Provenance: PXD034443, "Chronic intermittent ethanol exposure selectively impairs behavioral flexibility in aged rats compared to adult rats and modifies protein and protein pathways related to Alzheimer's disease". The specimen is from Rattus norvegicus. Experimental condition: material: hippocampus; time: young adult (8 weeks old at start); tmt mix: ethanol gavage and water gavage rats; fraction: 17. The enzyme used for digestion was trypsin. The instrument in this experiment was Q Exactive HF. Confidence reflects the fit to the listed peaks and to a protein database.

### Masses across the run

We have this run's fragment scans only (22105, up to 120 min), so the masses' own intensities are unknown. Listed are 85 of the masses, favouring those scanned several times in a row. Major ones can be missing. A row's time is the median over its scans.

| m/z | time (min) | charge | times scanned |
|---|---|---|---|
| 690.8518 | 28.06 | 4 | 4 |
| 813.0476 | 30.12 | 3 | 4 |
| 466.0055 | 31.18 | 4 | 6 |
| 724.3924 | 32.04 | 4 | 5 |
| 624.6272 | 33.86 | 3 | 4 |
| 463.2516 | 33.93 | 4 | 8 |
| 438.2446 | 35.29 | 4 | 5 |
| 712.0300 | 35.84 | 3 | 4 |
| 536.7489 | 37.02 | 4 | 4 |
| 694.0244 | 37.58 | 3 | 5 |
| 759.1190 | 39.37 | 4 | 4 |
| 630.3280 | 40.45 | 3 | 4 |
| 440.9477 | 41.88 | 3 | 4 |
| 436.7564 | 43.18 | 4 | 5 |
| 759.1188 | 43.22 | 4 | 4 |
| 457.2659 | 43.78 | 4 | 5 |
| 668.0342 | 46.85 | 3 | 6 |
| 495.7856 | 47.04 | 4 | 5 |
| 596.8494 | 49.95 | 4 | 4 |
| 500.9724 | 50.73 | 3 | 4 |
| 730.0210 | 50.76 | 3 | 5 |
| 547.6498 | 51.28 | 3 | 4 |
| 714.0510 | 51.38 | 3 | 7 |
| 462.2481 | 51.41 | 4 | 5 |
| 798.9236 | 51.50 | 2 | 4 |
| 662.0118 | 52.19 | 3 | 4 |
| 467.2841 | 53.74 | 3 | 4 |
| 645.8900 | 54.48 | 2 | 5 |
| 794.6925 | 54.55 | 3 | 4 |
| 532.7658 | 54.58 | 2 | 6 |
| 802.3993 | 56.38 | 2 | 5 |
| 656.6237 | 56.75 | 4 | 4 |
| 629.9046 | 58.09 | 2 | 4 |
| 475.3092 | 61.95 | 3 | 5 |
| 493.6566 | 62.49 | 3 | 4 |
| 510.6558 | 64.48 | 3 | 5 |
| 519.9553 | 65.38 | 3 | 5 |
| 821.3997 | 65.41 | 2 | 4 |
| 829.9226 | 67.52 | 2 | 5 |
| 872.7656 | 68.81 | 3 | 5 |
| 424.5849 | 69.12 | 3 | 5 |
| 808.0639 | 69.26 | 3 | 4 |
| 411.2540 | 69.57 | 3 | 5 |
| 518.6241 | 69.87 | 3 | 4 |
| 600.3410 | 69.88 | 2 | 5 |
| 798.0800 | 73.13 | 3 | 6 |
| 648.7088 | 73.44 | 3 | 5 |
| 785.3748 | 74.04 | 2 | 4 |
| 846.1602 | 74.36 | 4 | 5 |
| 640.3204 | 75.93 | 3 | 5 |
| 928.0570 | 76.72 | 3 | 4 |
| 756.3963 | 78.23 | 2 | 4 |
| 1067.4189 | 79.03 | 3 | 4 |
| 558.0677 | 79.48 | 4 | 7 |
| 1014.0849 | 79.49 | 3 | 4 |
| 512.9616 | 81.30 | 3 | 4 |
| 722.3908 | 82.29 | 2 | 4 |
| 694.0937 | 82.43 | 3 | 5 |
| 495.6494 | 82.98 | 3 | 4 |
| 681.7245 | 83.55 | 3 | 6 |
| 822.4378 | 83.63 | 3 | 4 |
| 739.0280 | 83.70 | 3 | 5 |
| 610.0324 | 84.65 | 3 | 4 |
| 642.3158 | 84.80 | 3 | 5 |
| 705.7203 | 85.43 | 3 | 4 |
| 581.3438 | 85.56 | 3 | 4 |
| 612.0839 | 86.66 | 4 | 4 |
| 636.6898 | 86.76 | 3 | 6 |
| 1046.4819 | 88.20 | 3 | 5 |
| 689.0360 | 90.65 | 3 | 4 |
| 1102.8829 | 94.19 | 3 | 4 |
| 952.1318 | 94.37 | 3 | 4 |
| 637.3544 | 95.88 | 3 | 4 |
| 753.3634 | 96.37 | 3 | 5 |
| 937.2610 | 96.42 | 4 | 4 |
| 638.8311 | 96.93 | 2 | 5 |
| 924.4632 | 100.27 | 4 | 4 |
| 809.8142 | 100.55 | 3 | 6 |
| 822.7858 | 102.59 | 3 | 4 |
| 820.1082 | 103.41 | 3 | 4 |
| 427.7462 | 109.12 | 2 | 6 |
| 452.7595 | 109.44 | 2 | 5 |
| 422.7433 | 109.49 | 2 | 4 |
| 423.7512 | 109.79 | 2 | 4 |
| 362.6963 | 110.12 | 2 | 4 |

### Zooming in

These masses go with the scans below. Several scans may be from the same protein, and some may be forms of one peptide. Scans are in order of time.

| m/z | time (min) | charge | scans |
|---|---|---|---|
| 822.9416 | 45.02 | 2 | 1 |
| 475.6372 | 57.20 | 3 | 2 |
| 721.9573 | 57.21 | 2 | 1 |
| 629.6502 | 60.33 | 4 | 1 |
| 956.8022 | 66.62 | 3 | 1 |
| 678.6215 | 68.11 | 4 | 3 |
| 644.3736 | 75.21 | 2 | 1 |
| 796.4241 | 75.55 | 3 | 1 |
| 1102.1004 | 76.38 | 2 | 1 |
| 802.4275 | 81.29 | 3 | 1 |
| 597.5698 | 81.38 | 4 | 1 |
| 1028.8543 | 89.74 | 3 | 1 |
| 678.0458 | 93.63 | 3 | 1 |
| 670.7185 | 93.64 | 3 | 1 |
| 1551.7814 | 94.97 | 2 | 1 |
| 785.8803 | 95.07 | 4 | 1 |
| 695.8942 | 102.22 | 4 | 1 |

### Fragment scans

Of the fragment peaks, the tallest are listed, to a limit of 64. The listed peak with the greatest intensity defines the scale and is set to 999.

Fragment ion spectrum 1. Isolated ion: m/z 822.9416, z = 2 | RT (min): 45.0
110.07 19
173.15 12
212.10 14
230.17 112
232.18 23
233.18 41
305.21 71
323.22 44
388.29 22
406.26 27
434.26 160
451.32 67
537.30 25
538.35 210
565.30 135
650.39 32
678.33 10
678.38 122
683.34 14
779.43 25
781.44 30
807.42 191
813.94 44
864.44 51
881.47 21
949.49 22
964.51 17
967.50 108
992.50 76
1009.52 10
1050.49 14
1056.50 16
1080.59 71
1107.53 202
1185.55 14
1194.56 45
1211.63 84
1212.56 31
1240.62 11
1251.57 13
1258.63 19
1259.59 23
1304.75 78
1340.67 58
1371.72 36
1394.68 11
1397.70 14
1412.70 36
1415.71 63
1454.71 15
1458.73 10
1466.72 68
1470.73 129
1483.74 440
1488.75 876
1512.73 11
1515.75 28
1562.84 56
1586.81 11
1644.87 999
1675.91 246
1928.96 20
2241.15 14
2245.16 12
Putative peptide: [TMTpro]-EMLEGQDSK[TMTpro]
ID confidence: 99%
Lower-ranked matches: n/a
Peaks accounted for: 1644.87 is p; 538.35 is y2; 1107.53 is b7; 807.42 is b4; 434.26 is b1; 565.30 is b2; 678.38 is b3; 967.50 is y6; 1211.63 is y8; 992.50 is b6; 305.21 is intact tag; 1080.59 is y7; 451.32 is y1; 864.44 is b5; 1194.56 is b8; 813.94 is p-H2O++; 650.39 is a3; 781.44 is y4; 406.26 is a1; 779.43 is a4; 537.30 is a2; 949.49 is y6-H2O; 964.51 is a6

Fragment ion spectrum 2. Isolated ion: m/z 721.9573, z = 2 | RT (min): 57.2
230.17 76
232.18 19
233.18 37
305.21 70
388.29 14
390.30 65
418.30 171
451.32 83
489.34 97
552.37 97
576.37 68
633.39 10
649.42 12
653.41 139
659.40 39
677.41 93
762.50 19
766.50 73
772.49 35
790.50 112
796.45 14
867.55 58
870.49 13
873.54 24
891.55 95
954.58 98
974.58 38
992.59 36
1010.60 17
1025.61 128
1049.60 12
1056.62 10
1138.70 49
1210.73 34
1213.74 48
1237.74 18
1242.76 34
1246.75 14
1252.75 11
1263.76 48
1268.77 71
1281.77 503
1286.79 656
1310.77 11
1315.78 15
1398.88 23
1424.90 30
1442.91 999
Putative peptide: [TMTpro]-LASTLTTK[TMTpro]
ID confidence: 99%
Lower-ranked matches: n/a
Peaks accounted for: 1442.91 is p; 418.30 is b1; 653.41 is y3; 1025.61 is y7; 790.50 is b5; 954.58 is y6; 489.34 is b2; 552.37 is y2; 891.55 is b6; 677.41 is b4; 451.32 is y1; 766.50 is y4; 305.21 is intact tag; 576.37 is b3; 390.30 is a1; 867.55 is y5; 659.40 is b4-H2O; 974.58 is b7-H2O; 992.59 is b7; 772.49 is b5-H2O; 873.54 is b6-H2O; 762.50 is a5; 649.42 is a4

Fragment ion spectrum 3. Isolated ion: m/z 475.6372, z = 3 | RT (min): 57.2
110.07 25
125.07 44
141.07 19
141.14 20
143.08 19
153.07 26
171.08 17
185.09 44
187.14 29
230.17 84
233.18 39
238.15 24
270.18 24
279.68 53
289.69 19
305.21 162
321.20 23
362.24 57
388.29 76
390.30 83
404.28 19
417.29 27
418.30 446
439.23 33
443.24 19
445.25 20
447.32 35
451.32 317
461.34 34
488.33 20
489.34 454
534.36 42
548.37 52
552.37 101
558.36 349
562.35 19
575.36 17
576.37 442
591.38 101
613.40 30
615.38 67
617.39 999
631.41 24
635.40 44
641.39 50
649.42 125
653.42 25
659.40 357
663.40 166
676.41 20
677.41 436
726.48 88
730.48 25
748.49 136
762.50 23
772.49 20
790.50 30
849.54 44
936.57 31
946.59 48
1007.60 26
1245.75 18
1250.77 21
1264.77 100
Putative peptide: none found

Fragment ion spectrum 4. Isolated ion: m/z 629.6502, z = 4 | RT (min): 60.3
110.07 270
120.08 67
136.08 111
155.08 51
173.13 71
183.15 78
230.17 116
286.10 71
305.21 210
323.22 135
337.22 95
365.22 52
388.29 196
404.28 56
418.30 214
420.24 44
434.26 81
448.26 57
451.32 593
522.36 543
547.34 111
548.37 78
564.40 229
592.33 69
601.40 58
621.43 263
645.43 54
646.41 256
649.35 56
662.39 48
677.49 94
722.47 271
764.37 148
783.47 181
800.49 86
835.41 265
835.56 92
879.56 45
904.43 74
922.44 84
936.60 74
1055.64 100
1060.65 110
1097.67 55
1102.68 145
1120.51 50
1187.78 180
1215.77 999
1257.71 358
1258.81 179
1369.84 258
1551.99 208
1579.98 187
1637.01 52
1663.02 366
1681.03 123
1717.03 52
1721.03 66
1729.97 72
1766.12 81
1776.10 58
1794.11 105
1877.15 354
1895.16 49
Putative peptide: [TMTpro]-EIVHK[TMTpro]PGPITLTVAK[TMTpro]
ID confidence: 99%
Lower-ranked matches: n/a
Peaks accounted for: 1215.77 is b5; 451.32 is y1; 522.36 is y2; 1663.02 is b10-H2O; 1877.15 is b12-H2O; 722.47 is y4; 110.07 is Imm-H; 621.43 is y3; 1369.84 is b7; 646.41 is b3; 305.21 is intact tag; 1551.99 is a9; 1579.98 is b9; 783.47 is b4; 1187.78 is a5; 1681.03 is b10; 547.34 is b2; 1794.11 is b11; 835.56 is y5; 1766.12 is a11; 434.26 is b1; 936.60 is y6; 1776.10 is b11-H2O; 365.22 is int PGPI; 155.08 is int PG; 1895.16 is b12

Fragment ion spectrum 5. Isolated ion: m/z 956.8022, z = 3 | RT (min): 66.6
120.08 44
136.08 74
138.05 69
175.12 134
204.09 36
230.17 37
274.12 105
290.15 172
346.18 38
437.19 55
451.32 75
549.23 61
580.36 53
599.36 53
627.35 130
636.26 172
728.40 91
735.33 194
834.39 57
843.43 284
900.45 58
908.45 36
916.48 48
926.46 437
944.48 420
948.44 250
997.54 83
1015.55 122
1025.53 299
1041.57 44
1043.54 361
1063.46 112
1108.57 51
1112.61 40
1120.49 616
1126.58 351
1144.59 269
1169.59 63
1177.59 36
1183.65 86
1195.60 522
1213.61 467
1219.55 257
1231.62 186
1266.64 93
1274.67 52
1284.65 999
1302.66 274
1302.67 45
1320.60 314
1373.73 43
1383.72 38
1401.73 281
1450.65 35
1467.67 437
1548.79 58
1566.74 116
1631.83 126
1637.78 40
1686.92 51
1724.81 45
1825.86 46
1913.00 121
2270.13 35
Putative peptide: [TMTpro]-QGHTDTVTSAVFTVGDNVVSGSDDR
ID confidence: 99%
Lower-ranked matches: n/a
Peaks accounted for: 1284.65 is b10-H2O; 1120.49 is y11; 1213.61 is b9-H2O; 926.46 is b6-H2O; 1467.67 is y14; 944.48 is b6; 1043.54 is b7; 1126.58 is b8-H2O; 1320.60 is y13; 1025.53 is b7-H2O; 843.43 is b5; 1401.73 is b11; 1302.66 is b10; 1144.59 is b8; 1219.55 is y12; 948.44 is y9; 735.33 is y7; 1231.62 is b9; 290.15 is y2; 636.26 is y6; 175.12 is y1; 627.35 is b3; 1631.83 is b13-H2O; 1015.55 is a7; 1566.74 is y15; 1063.46 is y10; 728.40 is b4; 549.23 is y5; 1548.79 is b12; 834.39 is y8; 599.36 is a3; 1274.67 is a10; 1108.57 is b19-NH3++; 916.48 is a6; 1825.86 is y18; 1724.81 is y17; 120.08 is Imm-F; 1373.73 is a11; 1637.78 is y16; 1383.72 is b11-H2O; 1450.65 is y14-NH3

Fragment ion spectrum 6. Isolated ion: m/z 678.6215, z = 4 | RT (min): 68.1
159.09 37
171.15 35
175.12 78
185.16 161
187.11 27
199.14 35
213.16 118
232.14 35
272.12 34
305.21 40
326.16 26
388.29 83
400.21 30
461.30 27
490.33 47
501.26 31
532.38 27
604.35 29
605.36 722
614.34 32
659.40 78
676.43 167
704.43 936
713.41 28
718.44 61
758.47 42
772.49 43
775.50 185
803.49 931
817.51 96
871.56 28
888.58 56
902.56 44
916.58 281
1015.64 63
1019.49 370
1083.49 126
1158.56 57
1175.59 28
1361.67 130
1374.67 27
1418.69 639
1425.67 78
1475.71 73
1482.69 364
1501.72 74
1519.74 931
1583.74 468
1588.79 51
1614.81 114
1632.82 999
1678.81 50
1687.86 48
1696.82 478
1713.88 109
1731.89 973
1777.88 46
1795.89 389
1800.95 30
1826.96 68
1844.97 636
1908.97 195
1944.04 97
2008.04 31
Putative peptide: [TMTpro]-KGDVVIVLTGWRPGSGFTNTM[Oxidation]R
ID confidence: 95%
Lower-ranked matches: n/a
Peaks accounted for: 1632.82 is y15-CH4SO; 1731.89 is y16-CH4SO; 704.43 is b4; 803.49 is b5; 1519.74 is y14-CH4SO; 605.36 is b3; 1418.69 is y13-CH4SO; 1844.97 is y17-CH4SO; 1696.82 is y15; 1583.74 is y14; 1795.89 is y16; 1019.49 is y10-CH4SO; 1482.69 is y13; 916.58 is b6; 1908.97 is y17; 775.50 is a5; 676.43 is a4; 185.16 is int VI-CO; 1361.67 is y12-CH4SO; 1083.49 is y10; 213.16 is int VI; 1944.04 is y18-CH4SO; 1425.67 is y12; 175.12 is y1; 1015.64 is b7; 888.58 is a6; 1678.81 is y15-H2O; 490.33 is b2; 1777.88 is y16-H2O; 305.21 is intact tag; 159.09 is Imm-W; 171.15 is int VV-CO; 199.14 is int VV; 272.12 is int GDV; 2008.04 is y18; 501.26 is int TGWR; 400.21 is int GWR; 1175.59 is y11-CH4SO

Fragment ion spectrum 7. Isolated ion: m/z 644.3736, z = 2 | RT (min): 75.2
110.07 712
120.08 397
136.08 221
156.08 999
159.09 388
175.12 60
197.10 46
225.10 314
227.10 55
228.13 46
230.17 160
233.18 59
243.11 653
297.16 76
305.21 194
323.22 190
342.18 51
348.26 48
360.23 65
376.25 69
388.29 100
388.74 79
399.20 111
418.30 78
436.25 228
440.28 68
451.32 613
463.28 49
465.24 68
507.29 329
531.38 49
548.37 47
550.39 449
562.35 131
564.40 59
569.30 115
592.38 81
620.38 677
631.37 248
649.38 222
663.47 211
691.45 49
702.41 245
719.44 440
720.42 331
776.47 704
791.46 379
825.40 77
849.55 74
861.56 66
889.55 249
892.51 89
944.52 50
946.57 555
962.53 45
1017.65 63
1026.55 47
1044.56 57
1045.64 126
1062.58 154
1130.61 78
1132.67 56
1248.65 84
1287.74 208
Putative peptide: [TMTpro]-MALVGLGVSH
ID confidence: 99%
Lower-ranked matches: n/a
Peaks accounted for: 156.08 is y1; 110.07 is Imm-H; 776.47 is b5; 620.38 is b3; 243.11 is y2; 946.57 is b7; 719.44 is b4; 507.29 is b2; 225.10 is y2-H2O; 889.55 is b6; 436.25 is b1; 1287.74 is p; 305.21 is intact tag; 1045.64 is b8; 569.30 is y6; 399.20 is y4; 592.38 is a3; 861.56 is a6; 1017.65 is a8; 1132.67 is b9; 342.18 is y3; 691.45 is a4; 228.13 is int GLG

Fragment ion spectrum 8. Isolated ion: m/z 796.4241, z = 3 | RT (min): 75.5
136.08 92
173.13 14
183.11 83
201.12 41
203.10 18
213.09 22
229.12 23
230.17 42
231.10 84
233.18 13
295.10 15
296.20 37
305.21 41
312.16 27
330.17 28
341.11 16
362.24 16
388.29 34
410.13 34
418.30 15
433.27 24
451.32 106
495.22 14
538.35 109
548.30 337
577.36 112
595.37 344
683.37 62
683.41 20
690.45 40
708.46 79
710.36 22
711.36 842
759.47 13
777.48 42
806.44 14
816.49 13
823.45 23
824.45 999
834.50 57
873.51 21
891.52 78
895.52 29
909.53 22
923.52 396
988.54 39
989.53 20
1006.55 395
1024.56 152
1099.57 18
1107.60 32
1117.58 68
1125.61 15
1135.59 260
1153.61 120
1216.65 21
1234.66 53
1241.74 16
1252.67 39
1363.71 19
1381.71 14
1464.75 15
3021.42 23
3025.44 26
Putative peptide: [TMTpro]-GADYLVTEVEN[Ammonia-loss]GGSLGSK[TMTpro]
ID confidence: 90%
Lower-ranked matches: n/a
Peaks accounted for: 824.45 is b5; 711.36 is b4; 923.52 is b6; 1006.55 is y8; 595.37 is y3; 548.30 is b3; 1135.59 is y9; 1024.56 is b7; 1153.61 is b8; 577.36 is y3-H2O; 538.35 is y2; 451.32 is y1; 136.08 is Imm-Y; 231.10 is int TE; 183.11 is int VT-H2O; 708.46 is y4; 891.52 is y7-H2O; 1117.58 is y9-H2O; 683.37 is a4; 834.50 is y6-H2O; 1234.66 is y10; 777.48 is y5-H2O; 201.12 is int VT; 305.21 is intact tag; 690.45 is y4-H2O; 988.54 is y8-H2O; 1252.67 is b9; 895.52 is a6; 330.17 is int VTE; 312.16 is int VTE-H2O; 433.27 is b2; 229.12 is int EV; 213.09 is int TE-H2O; 909.53 is y7; 1216.65 is y10-H2O; 989.53 is y8-NH3; 1363.71 is y11; 203.10 is int TE-CO; 341.11 is int EN[Ammonia-loss]GG; 362.24 is b1; 1125.61 is a8; 1464.75 is y12; 173.13 is int VT-CO; 806.44 is b5-H2O; 1381.71 is b10

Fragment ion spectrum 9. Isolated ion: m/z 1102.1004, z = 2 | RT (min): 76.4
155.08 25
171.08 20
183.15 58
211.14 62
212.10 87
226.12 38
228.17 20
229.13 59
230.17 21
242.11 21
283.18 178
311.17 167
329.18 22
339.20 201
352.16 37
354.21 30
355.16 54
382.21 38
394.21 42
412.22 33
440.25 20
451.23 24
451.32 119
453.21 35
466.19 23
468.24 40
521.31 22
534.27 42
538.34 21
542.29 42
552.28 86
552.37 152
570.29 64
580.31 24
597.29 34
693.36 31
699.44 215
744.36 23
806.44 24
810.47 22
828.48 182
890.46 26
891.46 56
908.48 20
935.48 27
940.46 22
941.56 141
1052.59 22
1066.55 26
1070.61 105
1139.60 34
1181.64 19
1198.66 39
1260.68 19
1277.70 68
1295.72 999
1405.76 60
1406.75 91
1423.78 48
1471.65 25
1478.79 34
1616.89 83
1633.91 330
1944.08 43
Putative peptide: TSAPGGVPLQPQELEFTK[TMTpro]
ID confidence: 99%
Lower-ranked matches: n/a
Peaks accounted for: 1295.72 is y8; 1633.91 is y11; 699.44 is y3; 339.20 is int PLQ; 828.48 is y4; 311.17 is int PGGV; 552.37 is y2; 941.56 is y5; 451.32 is y1; 1070.61 is y6; 1406.75 is y9-NH3; 212.10 is int PGG; 552.28 is b7-H2O; 1616.89 is y11-NH3; 1277.70 is y8-H2O; 570.29 is b7; 211.14 is int PL; 1405.76 is y9-H2O; 183.15 is int PL-CO; 891.46 is b10-NH3; 355.16 is int PQE; 1423.78 is y9; 1944.08 is y15; 542.29 is a7; 468.24 is int PQEL; 1198.66 is y7; 226.12 is int QP; 453.21 is b6-H2O; 597.29 is int PQELE; 693.36 is int PLQPQE; 155.08 is int PG; 744.36 is int PQELEF; 810.47 is y4-H2O; 521.31 is int PGGVPL; 1052.59 is y6-H2O; 242.11 is b3-H2O; 908.48 is b10; 171.08 is b2-H2O; 1181.64 is y7-NH3

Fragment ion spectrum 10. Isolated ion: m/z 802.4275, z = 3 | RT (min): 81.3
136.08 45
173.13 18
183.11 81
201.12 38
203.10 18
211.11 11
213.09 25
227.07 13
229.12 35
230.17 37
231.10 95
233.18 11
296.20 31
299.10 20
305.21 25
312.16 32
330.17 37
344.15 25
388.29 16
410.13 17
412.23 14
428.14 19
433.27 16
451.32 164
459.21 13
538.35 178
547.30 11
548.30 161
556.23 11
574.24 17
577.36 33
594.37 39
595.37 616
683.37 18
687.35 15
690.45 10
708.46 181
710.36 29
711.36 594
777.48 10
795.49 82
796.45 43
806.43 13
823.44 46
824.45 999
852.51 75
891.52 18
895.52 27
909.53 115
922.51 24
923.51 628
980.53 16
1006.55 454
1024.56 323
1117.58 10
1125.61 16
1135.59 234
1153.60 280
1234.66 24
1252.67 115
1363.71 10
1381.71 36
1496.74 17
Putative peptide: [TMTpro]-GADYLVTEVENGGSLGSK[TMTpro] via the M+1 peak
ID confidence: 20%
Lower-ranked matches: [TMTpro]-GADYLVTEVEN[Deamidated]GGSLGSK[TMTpro], probability 15%
Peaks accounted for under the best match: 824.45 is b5; 923.51 is b6; 595.37 is y3; 711.36 is b4; 1006.55 is b7-H2O; 1024.56 is b7; 1153.60 is b8; 1135.59 is b8-H2O; 708.46 is y4; 538.35 is y2; 451.32 is y1; 548.30 is b3; 909.53 is y7; 1252.67 is b9; 231.10 is int TE; 795.49 is y5; 183.11 is int VT-H2O; 852.51 is y6; 136.08 is Imm-Y; 796.45 is a5; 201.12 is int VT; 330.17 is int VTE; 1381.71 is b10; 229.12 is int EV; 577.36 is y3-H2O; 312.16 is int VTE-H2O; 895.52 is a6; 305.21 is intact tag; 213.09 is int TE-H2O; 1234.66 is b9-H2O; 683.37 is a4; 891.52 is y7-H2O; 173.13 is int VT-CO; 203.10 is int TE-CO; 433.27 is b2; 1125.61 is a8; 459.21 is int TEVE; 806.43 is b5-H2O; 211.11 is int EV-H2O; 1363.71 is b10-H2O; 690.45 is y4-H2O; 777.48 is y5-H2O

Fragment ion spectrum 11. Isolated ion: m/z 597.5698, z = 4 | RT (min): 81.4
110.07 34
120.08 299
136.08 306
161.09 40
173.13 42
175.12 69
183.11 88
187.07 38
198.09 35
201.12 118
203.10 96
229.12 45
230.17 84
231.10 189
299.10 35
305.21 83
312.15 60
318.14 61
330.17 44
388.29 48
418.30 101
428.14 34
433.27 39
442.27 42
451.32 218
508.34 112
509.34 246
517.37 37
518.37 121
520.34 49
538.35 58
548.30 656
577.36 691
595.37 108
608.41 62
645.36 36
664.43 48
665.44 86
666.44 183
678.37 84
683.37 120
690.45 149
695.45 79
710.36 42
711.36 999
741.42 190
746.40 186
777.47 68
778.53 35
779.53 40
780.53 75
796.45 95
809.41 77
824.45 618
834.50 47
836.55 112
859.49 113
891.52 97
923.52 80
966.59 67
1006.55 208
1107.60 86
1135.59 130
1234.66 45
The same neutral mass as scan 8, at another charge, but 6 min later. Shared peaks include that scan's b5, b6, y1, y2, y3, y8, y9 and y10.
Putative peptide: [TMTpro]-GADYLVTEVEN[Ammonia-loss]GGSLGSK[TMTpro]
ID confidence: 60%
Lower-ranked matches: n/a
Peaks accounted for: 711.36 is b4; 577.36 is y3-H2O; 548.30 is b3; 824.45 is b5; 136.08 is Imm-Y; 451.32 is y1; 1006.55 is y8; 231.10 is int TE; 690.45 is y4-H2O; 1135.59 is y9; 683.37 is a4; 201.12 is int VT; 595.37 is y3; 891.52 is y7-H2O; 203.10 is int TE-CO; 796.45 is a5; 183.11 is int VT-H2O; 305.21 is intact tag; 923.52 is b6; 777.47 is y5-H2O; 312.15 is int VTE-H2O; 538.35 is y2; 520.34 is y2-H2O; 834.50 is y6-H2O; 229.12 is int EV; 1234.66 is y10; 330.17 is int VTE; 173.13 is int VT-CO; 433.27 is b2; 187.07 is int AD; 299.10 is int N[Ammonia-loss]GGS

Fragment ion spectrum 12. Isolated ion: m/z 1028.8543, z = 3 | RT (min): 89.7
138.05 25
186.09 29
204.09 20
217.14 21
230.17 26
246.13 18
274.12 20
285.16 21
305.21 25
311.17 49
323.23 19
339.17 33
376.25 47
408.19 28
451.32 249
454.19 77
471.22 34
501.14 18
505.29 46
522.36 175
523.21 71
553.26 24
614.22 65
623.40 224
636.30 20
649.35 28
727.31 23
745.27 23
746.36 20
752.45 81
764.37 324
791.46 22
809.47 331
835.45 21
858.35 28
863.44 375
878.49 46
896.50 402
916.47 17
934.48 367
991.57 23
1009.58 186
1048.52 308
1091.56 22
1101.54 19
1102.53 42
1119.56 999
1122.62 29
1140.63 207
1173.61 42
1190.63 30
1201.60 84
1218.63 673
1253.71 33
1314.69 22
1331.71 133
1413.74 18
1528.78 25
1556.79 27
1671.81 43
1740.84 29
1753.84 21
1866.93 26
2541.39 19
Putative peptide: [TMTpro]-AEGSDVANAVLD[Dehydrated]GADC[Carbamidomethyl]IMLSGETAK[TMTpro]
ID confidence: 80%
Lower-ranked matches: [TMTpro]-AEGSDVANAVLDGAD[Dehydrated]C[Carbamidomethyl]IMLSGETAK[TMTpro], probability 5%
Peaks accounted for under the best match: 1119.56 is b9; 1218.63 is b10; 896.50 is y6; 863.44 is b6; 934.48 is b7; 809.47 is y5; 764.37 is b5; 1048.52 is b8; 451.32 is y1; 623.40 is y3; 1140.63 is y8; 1009.58 is y7; 522.36 is y2; 1331.71 is b11; 1201.60 is b10-NH3; 752.45 is y4; 376.25 is b1; 878.49 is y6-H2O; 505.29 is b2; 1671.81 is b15; 1102.53 is b9-NH3; 1253.71 is y9; 339.17 is int LD[Dehydrated]GA; 1190.63 is a10; 186.09 is int AN; 1122.62 is y8-H2O; 649.35 is b4; 1556.79 is b14; 1866.93 is y15; 305.21 is intact tag; 1528.78 is y11; 991.57 is y7-H2O; 791.46 is y5-H2O; 1314.69 is b11-NH3; 1091.56 is a9; 285.16 is int VAN; 1753.84 is y14; 835.45 is a6; 274.12 is int C[Carbamidomethyl]I; 746.36 is b5-H2O; 1101.54 is b9-H2O; 1413.74 is y10; 246.13 is int C[Carbamidomethyl]I-CO; 916.47 is b7-H2O

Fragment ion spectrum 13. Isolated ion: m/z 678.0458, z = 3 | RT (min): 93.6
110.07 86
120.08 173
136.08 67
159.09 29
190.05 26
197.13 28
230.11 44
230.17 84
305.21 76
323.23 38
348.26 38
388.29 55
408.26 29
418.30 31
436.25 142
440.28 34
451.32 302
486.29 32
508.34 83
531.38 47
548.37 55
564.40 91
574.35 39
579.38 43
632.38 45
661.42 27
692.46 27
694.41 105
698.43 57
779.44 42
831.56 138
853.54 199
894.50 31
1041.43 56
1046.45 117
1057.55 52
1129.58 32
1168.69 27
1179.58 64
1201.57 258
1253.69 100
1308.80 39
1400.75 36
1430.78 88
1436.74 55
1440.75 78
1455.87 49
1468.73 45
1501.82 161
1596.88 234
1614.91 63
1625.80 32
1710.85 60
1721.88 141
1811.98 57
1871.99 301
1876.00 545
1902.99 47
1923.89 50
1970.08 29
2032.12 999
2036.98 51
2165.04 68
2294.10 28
Putative peptide: [TMTpro]-MPVFPGMDPAVLK[TMTpro] plus a sodium ion in place of a proton (+21.982 Da), site not determined
ID confidence: 90%
Lower-ranked matches: n/a
Peaks accounted for: 2032.12 is p; 451.32 is y1; 1201.57 is b8; 1596.88 is y12; 120.08 is Imm-F; 436.25 is b1; 831.56 is y5; 1253.69 is y9; 564.40 is y2; 305.21 is intact tag; 632.38 is b3; 1468.73 is b11; 779.44 is b4; 1400.75 is y10; 408.26 is a1

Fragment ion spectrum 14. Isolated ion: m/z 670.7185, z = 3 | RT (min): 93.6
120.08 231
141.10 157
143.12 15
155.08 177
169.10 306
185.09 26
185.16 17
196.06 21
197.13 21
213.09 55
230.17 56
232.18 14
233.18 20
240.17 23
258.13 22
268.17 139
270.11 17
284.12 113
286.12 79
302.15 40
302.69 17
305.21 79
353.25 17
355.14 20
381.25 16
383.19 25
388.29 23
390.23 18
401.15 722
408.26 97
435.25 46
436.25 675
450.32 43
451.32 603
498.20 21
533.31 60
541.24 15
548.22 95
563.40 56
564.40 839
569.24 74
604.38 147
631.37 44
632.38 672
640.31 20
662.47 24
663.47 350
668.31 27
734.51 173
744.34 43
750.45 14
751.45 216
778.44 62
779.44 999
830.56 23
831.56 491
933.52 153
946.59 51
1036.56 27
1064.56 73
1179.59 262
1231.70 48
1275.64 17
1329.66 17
Compared with scan 13, the neutral mass is about 21.98 Da lighter. The peaks in common include that scan's b1, b3, b4, y1, y2 and y5. Shifted by that mass: scan 13's b8 to 1179.59, y9 to 1231.70.
Putative peptide: [TMTpro]-MPVFPGMDPAVLK[TMTpro]
ID confidence: 99%
Lower-ranked matches: n/a
Peaks accounted for: 779.44 is b4; 564.40 is y2; 401.15 is int PGMD; 436.25 is b1; 632.38 is b3; 451.32 is y1; 831.56 is y5; 663.47 is y3; 169.10 is int PA; 1179.59 is b8; 120.08 is Imm-F; 751.45 is a4; 155.08 is int PG; 734.51 is y4; 141.10 is int PA-CO; 933.52 is b6; 604.38 is a3; 268.17 is int PAV; 284.12 is int DPA; 408.26 is a1; 286.12 is int PGM; 305.21 is intact tag; 569.24 is int PGMDPA; 1064.56 is b7; 533.31 is b2; 213.09 is int DP; 946.59 is y6; 1231.70 is y9; 302.15 is int FPG; 1036.56 is a7; 185.09 is int DP-CO; 383.19 is int DPAV; 197.13 is int PV; 498.20 is int PGMDP; 1329.66 is b10-H2O; 381.25 is int PAVL

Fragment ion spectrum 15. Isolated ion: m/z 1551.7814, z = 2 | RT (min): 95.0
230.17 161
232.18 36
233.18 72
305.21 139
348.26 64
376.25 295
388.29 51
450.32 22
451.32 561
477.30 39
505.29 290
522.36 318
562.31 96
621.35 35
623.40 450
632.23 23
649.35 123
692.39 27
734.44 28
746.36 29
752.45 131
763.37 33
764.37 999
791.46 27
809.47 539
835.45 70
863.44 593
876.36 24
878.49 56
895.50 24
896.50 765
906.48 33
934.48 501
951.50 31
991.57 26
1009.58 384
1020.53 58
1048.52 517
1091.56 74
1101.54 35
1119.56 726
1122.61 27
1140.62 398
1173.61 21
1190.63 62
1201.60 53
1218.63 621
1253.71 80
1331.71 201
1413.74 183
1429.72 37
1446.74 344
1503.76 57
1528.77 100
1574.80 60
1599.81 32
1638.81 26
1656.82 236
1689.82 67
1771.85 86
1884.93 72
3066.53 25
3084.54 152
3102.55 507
Putative peptide: [TMTpro]-AEGSDVANAVLDGADC[Carbamidomethyl]IMLSGETAK[TMTpro]
ID confidence: 99%
Lower-ranked matches: n/a
Peaks accounted for: 764.37 is b5; 896.50 is y6; 1119.56 is b9; 1218.63 is b10; 863.44 is b6; 451.32 is y1; 809.47 is y5; 1048.52 is b8; 3102.55 is p; 934.48 is b7; 623.40 is y3; 1140.62 is y8; 1009.58 is y7; 1446.74 is b12; 522.36 is y2; 376.25 is b1; 505.29 is b2; 1656.82 is y13; 1331.71 is b11; 1413.74 is y10; 305.21 is intact tag; 752.45 is y4; 649.35 is b4; 1528.77 is y11; 562.31 is b3; 1771.85 is y14; 1253.71 is y9; 1091.56 is a9; 1884.93 is y15; 835.45 is a6; 1689.82 is b15; 348.26 is a1; 1190.63 is a10; 1574.80 is b14; 1020.53 is a8; 1503.76 is b13; 878.49 is y6-H2O; 1201.60 is b10-NH3; 477.30 is a2; 1429.72 is b12-NH3; 621.35 is a4; 1101.54 is b9-H2O; 906.48 is a7; 1599.81 is y12; 746.36 is b5-H2O; 734.44 is y4-H2O; 791.46 is y5-H2O; 1122.61 is y8-H2O; 991.57 is y7-H2O; 1638.81 is y13-H2O

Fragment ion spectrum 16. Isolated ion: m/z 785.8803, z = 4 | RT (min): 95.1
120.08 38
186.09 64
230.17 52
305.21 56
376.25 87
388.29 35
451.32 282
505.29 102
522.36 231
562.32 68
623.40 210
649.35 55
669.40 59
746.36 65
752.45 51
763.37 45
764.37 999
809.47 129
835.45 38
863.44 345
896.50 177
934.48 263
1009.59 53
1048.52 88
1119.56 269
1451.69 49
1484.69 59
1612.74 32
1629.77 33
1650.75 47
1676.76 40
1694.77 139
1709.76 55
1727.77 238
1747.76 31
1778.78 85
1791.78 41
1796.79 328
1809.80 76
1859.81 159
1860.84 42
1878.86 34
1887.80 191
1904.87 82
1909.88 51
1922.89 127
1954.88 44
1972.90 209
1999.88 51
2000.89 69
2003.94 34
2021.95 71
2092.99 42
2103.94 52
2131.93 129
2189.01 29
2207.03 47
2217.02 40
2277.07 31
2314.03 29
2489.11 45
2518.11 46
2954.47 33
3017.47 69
Compared with scan 15, this peptide measures about 37.94 Da heavier. Recurring here: scan 15's b9, y1, y2, y3, y4, y5, y6 and y7. Shifted by that mass: that scan's b15 to 1727.77, y13 to 1694.77, y14 to 1809.80, y15 to 1922.89.
Putative peptide: [TMTpro]-AEGSDVANAVLDGADC[Carbamidomethyl]IMLSGETAK[TMTpro] plus a calcium ion in place of two protons (+37.947 Da), site not determined
ID confidence: 90%
Lower-ranked matches: n/a
Peaks accounted for: 764.37 is b5; 863.44 is b6; 451.32 is y1; 1119.56 is b9; 934.48 is b7; 1727.77 is b15; 522.36 is y2; 623.40 is y3; 1972.90 is a17; 1887.80 is b16; 896.50 is y6; 1859.81 is a16; 1694.77 is y13; 2131.93 is b18; 809.47 is y5; 1922.89 is y15; 505.29 is b2; 1048.52 is b8; 376.25 is b1; 1904.87 is y15-H2O; 1809.80 is y14; 2021.95 is y16; 2000.89 is b17; 562.32 is b3; 746.36 is b5-H2O; 186.09 is int AN; 305.21 is intact tag; 1709.76 is b15-H2O; 649.35 is b4; 1009.59 is y7; 2103.94 is a18; 752.45 is y4; 2207.03 is y18; 2518.11 is b22; 2092.99 is y17; 1791.78 is y14-H2O; 1676.76 is y13-H2O; 835.45 is a6; 2003.94 is y16-H2O; 2314.03 is b20-H2O; 2189.01 is y18-H2O

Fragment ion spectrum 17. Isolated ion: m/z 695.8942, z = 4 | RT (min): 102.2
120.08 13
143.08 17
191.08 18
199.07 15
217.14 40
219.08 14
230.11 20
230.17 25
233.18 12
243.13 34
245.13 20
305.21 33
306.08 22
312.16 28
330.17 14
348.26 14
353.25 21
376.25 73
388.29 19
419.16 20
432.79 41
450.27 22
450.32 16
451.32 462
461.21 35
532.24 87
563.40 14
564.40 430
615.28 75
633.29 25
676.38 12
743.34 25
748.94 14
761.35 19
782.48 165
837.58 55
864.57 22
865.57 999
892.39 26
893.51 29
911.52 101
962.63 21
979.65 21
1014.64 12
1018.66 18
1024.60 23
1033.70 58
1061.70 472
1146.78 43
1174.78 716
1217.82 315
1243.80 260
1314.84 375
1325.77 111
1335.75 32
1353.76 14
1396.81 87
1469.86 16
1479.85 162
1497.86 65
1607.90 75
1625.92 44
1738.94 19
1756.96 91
Putative peptide: [TMTpro]-AGK[TMTpro]PVIC[Trioxidation]ATQMLESMIK[TMTpro]
ID confidence: 90%
Lower-ranked matches: n/a
Peaks accounted for: 865.57 is b3; 1174.78 is b6; 1061.70 is b5; 451.32 is y1; 564.40 is y2; 782.48 is y4; 1479.85 is b9-H2O; 1325.77 is b7; 911.52 is y5; 1756.96 is b11; 1396.81 is b8; 532.24 is int PVIC[Trioxidation]A; 1607.90 is b10-H2O; 376.25 is b1; 1497.86 is b9; 1033.70 is a5; 837.58 is a3; 1625.92 is b10; 1146.78 is a6; 217.14 is int ML-CO; 461.21 is int PVIC[Trioxidation]; 243.13 is int LE; 305.21 is intact tag; 893.51 is y5-H2O; 312.16 is int LES-H2O; 633.29 is int PVIC[Trioxidation]AT; 1024.60 is y6; 962.63 is b4; 230.11 is int TQ; 245.13 is int ML; 1738.94 is b11-H2O; 191.08 is int SM-CO; 1469.86 is a9; 330.17 is int LES; 219.08 is int SM; 348.26 is a1

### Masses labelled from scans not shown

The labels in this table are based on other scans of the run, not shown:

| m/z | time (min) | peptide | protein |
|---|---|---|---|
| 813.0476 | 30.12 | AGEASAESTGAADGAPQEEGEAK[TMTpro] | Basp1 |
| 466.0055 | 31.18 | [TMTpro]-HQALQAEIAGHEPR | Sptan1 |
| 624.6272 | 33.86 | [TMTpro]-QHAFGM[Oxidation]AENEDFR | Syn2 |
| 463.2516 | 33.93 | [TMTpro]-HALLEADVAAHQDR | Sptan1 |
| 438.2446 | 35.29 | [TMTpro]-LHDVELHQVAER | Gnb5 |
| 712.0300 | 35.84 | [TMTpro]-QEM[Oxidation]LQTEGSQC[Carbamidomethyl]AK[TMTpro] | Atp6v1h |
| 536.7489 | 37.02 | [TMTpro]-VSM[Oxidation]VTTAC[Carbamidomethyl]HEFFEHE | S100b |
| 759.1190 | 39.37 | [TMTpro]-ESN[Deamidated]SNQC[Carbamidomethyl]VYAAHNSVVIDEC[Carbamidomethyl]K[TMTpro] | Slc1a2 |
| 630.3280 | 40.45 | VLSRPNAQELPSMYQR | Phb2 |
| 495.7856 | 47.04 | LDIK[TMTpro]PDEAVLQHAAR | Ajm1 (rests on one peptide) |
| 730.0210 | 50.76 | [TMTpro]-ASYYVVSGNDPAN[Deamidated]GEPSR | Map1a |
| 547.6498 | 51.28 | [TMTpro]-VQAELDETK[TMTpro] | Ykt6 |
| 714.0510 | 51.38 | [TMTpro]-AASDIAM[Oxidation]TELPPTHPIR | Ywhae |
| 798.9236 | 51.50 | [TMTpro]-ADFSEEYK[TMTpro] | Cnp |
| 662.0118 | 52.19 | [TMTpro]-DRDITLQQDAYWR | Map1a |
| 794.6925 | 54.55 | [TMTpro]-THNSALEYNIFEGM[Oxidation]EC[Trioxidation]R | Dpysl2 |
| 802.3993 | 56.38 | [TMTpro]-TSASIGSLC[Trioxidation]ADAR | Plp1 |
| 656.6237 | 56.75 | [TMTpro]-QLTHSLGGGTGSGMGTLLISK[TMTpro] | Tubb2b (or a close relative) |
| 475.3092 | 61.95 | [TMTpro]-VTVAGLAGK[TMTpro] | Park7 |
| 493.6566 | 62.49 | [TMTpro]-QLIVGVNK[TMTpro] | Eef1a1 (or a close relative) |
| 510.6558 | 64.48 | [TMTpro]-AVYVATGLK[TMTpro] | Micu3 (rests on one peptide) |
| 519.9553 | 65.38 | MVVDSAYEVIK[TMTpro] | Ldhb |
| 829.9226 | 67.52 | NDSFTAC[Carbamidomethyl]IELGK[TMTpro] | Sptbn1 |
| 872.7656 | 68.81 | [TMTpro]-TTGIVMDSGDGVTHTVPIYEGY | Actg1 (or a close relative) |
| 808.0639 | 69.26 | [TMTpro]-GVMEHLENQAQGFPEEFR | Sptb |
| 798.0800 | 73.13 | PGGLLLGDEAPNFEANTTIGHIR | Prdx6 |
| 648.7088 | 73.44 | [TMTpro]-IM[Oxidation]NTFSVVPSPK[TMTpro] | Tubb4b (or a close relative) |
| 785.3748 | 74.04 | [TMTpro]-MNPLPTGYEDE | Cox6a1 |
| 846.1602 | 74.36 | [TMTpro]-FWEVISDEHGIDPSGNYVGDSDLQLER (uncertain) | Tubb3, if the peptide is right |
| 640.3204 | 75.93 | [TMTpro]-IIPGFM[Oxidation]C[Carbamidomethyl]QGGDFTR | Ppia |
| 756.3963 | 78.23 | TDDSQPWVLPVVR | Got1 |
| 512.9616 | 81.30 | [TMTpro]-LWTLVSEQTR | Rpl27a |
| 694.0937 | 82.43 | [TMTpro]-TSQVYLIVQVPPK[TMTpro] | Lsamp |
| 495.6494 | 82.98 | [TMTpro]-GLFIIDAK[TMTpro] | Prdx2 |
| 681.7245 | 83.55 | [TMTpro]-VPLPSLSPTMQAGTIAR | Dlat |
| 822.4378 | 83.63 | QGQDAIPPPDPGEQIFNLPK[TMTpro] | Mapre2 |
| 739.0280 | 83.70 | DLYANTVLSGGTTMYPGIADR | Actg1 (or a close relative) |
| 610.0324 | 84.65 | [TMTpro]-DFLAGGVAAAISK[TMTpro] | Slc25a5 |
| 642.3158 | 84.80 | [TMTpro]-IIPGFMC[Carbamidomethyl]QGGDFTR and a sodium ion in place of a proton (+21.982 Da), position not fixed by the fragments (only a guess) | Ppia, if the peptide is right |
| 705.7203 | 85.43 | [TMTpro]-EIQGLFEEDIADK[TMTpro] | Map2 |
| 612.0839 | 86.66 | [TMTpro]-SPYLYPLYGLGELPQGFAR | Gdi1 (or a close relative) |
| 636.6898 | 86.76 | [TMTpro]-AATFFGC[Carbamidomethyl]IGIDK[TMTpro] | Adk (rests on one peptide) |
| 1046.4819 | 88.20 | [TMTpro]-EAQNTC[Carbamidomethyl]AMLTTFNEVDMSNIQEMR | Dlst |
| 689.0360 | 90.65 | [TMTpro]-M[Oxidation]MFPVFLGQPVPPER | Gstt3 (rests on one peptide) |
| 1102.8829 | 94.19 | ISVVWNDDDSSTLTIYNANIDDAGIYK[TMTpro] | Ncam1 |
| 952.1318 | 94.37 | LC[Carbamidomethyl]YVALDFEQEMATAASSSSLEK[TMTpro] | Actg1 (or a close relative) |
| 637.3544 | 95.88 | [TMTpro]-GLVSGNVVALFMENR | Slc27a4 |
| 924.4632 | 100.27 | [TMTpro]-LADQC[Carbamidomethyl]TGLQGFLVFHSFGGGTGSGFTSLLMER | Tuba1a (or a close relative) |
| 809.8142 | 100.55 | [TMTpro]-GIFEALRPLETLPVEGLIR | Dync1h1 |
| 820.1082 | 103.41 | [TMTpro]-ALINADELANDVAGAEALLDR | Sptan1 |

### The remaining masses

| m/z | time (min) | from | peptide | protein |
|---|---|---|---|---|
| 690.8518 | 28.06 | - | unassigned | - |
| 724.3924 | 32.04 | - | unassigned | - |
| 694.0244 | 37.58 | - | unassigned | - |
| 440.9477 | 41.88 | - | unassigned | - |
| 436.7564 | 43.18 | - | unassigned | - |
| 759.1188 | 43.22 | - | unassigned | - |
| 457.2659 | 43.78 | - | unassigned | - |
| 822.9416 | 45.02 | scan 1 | [TMTpro]-EMLEGQDSK[TMTpro] | Wdr37 |
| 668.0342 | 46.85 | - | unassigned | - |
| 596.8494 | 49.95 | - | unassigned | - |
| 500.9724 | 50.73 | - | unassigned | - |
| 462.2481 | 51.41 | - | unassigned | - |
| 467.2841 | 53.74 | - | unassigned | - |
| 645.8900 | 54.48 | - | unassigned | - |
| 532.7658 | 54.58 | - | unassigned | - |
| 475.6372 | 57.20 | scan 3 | unassigned | - |
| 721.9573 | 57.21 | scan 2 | [TMTpro]-LASTLTTK[TMTpro] | Uqcrc2 |
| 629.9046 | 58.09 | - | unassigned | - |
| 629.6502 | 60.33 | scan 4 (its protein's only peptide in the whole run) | [TMTpro]-EIVHK[TMTpro]PGPITLTVAK[TMTpro] | Dvl3 (rests on one peptide) |
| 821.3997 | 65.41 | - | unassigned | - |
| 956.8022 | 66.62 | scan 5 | [TMTpro]-QGHTDTVTSAVFTVGDNVVSGSDDR | Wdr37 |
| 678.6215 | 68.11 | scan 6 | [TMTpro]-KGDVVIVLTGWRPGSGFTNTM[Oxidation]R | Pkm |
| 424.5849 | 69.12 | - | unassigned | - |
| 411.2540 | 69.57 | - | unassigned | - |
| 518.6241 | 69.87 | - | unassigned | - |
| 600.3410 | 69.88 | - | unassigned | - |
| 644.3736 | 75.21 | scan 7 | [TMTpro]-MALVGLGVSH | Uqcrc2 |
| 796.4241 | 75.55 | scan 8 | [TMTpro]-GADYLVTEVEN[Ammonia-loss]GGSLGSK[TMTpro] | Pkm |
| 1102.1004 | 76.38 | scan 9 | TSAPGGVPLQPQELEFTK[TMTpro] | Uqcrc2 |
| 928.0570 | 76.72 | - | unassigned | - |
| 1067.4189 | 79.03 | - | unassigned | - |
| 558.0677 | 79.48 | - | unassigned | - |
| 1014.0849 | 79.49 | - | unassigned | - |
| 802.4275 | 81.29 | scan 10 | [TMTpro]-GADYLVTEVENGGSLGSK[TMTpro] via the M+1 peak (only a guess) | Pkm, if the peptide is right |
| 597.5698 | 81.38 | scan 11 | [TMTpro]-GADYLVTEVEN[Ammonia-loss]GGSLGSK[TMTpro] (uncertain) | Pkm, if the peptide is right |
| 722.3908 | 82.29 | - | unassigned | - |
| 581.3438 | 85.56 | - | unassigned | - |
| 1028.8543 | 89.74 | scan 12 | [TMTpro]-AEGSDVANAVLD[Dehydrated]GADC[Carbamidomethyl]IMLSGETAK[TMTpro] (site uncertain) | Pkm |
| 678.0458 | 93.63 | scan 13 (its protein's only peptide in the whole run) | [TMTpro]-MPVFPGMDPAVLK[TMTpro] and a sodium ion in place of a proton (+21.982 Da), position not fixed by the fragments | KIAA1671 homolog (A0A0G2JZ88) (rests on one peptide) |
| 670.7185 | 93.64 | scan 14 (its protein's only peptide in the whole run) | [TMTpro]-MPVFPGMDPAVLK[TMTpro] | KIAA1671 homolog (A0A0G2JZ88) (rests on one peptide) |
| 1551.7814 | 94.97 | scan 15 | [TMTpro]-AEGSDVANAVLDGADC[Carbamidomethyl]IMLSGETAK[TMTpro] | Pkm |
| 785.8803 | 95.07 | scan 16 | [TMTpro]-AEGSDVANAVLDGADC[Carbamidomethyl]IMLSGETAK[TMTpro] plus a calcium ion in place of two protons (+37.947 Da), site not determined | Pkm |
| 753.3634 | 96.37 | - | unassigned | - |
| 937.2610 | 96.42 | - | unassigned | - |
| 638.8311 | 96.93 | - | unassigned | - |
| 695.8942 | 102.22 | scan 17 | [TMTpro]-AGK[TMTpro]PVIC[Trioxidation]ATQMLESMIK[TMTpro] | Pkm |
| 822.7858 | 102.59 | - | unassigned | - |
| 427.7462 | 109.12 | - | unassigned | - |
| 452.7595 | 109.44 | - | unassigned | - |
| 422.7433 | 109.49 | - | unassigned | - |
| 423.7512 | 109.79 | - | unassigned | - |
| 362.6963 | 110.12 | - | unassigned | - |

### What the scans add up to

- Scans 1 and 5: 2 peptides of WD repeat-containing protein 37 (Wdr37, A0ABK0LE87). These scans cover residues 41-49 and 366-390 of its 496 residues.
- Scans 2, 7 and 9: 3 peptides of Cytochrome b-c1 complex subunit 2, mitochondrial (Uqcrc2, P32551). These scans cover residues 24-41, 84-91 and 217-226 of its 452 residues.
- Scans 6, 8, 12, 15, 16 and 17: 4 peptides of Pyruvate kinase PKM (Pkm, P11980). These scans cover residues 189-206, 320-336, 343-367 and 505-526 of its 531 residues. Scans 10 and 11 may belong here too.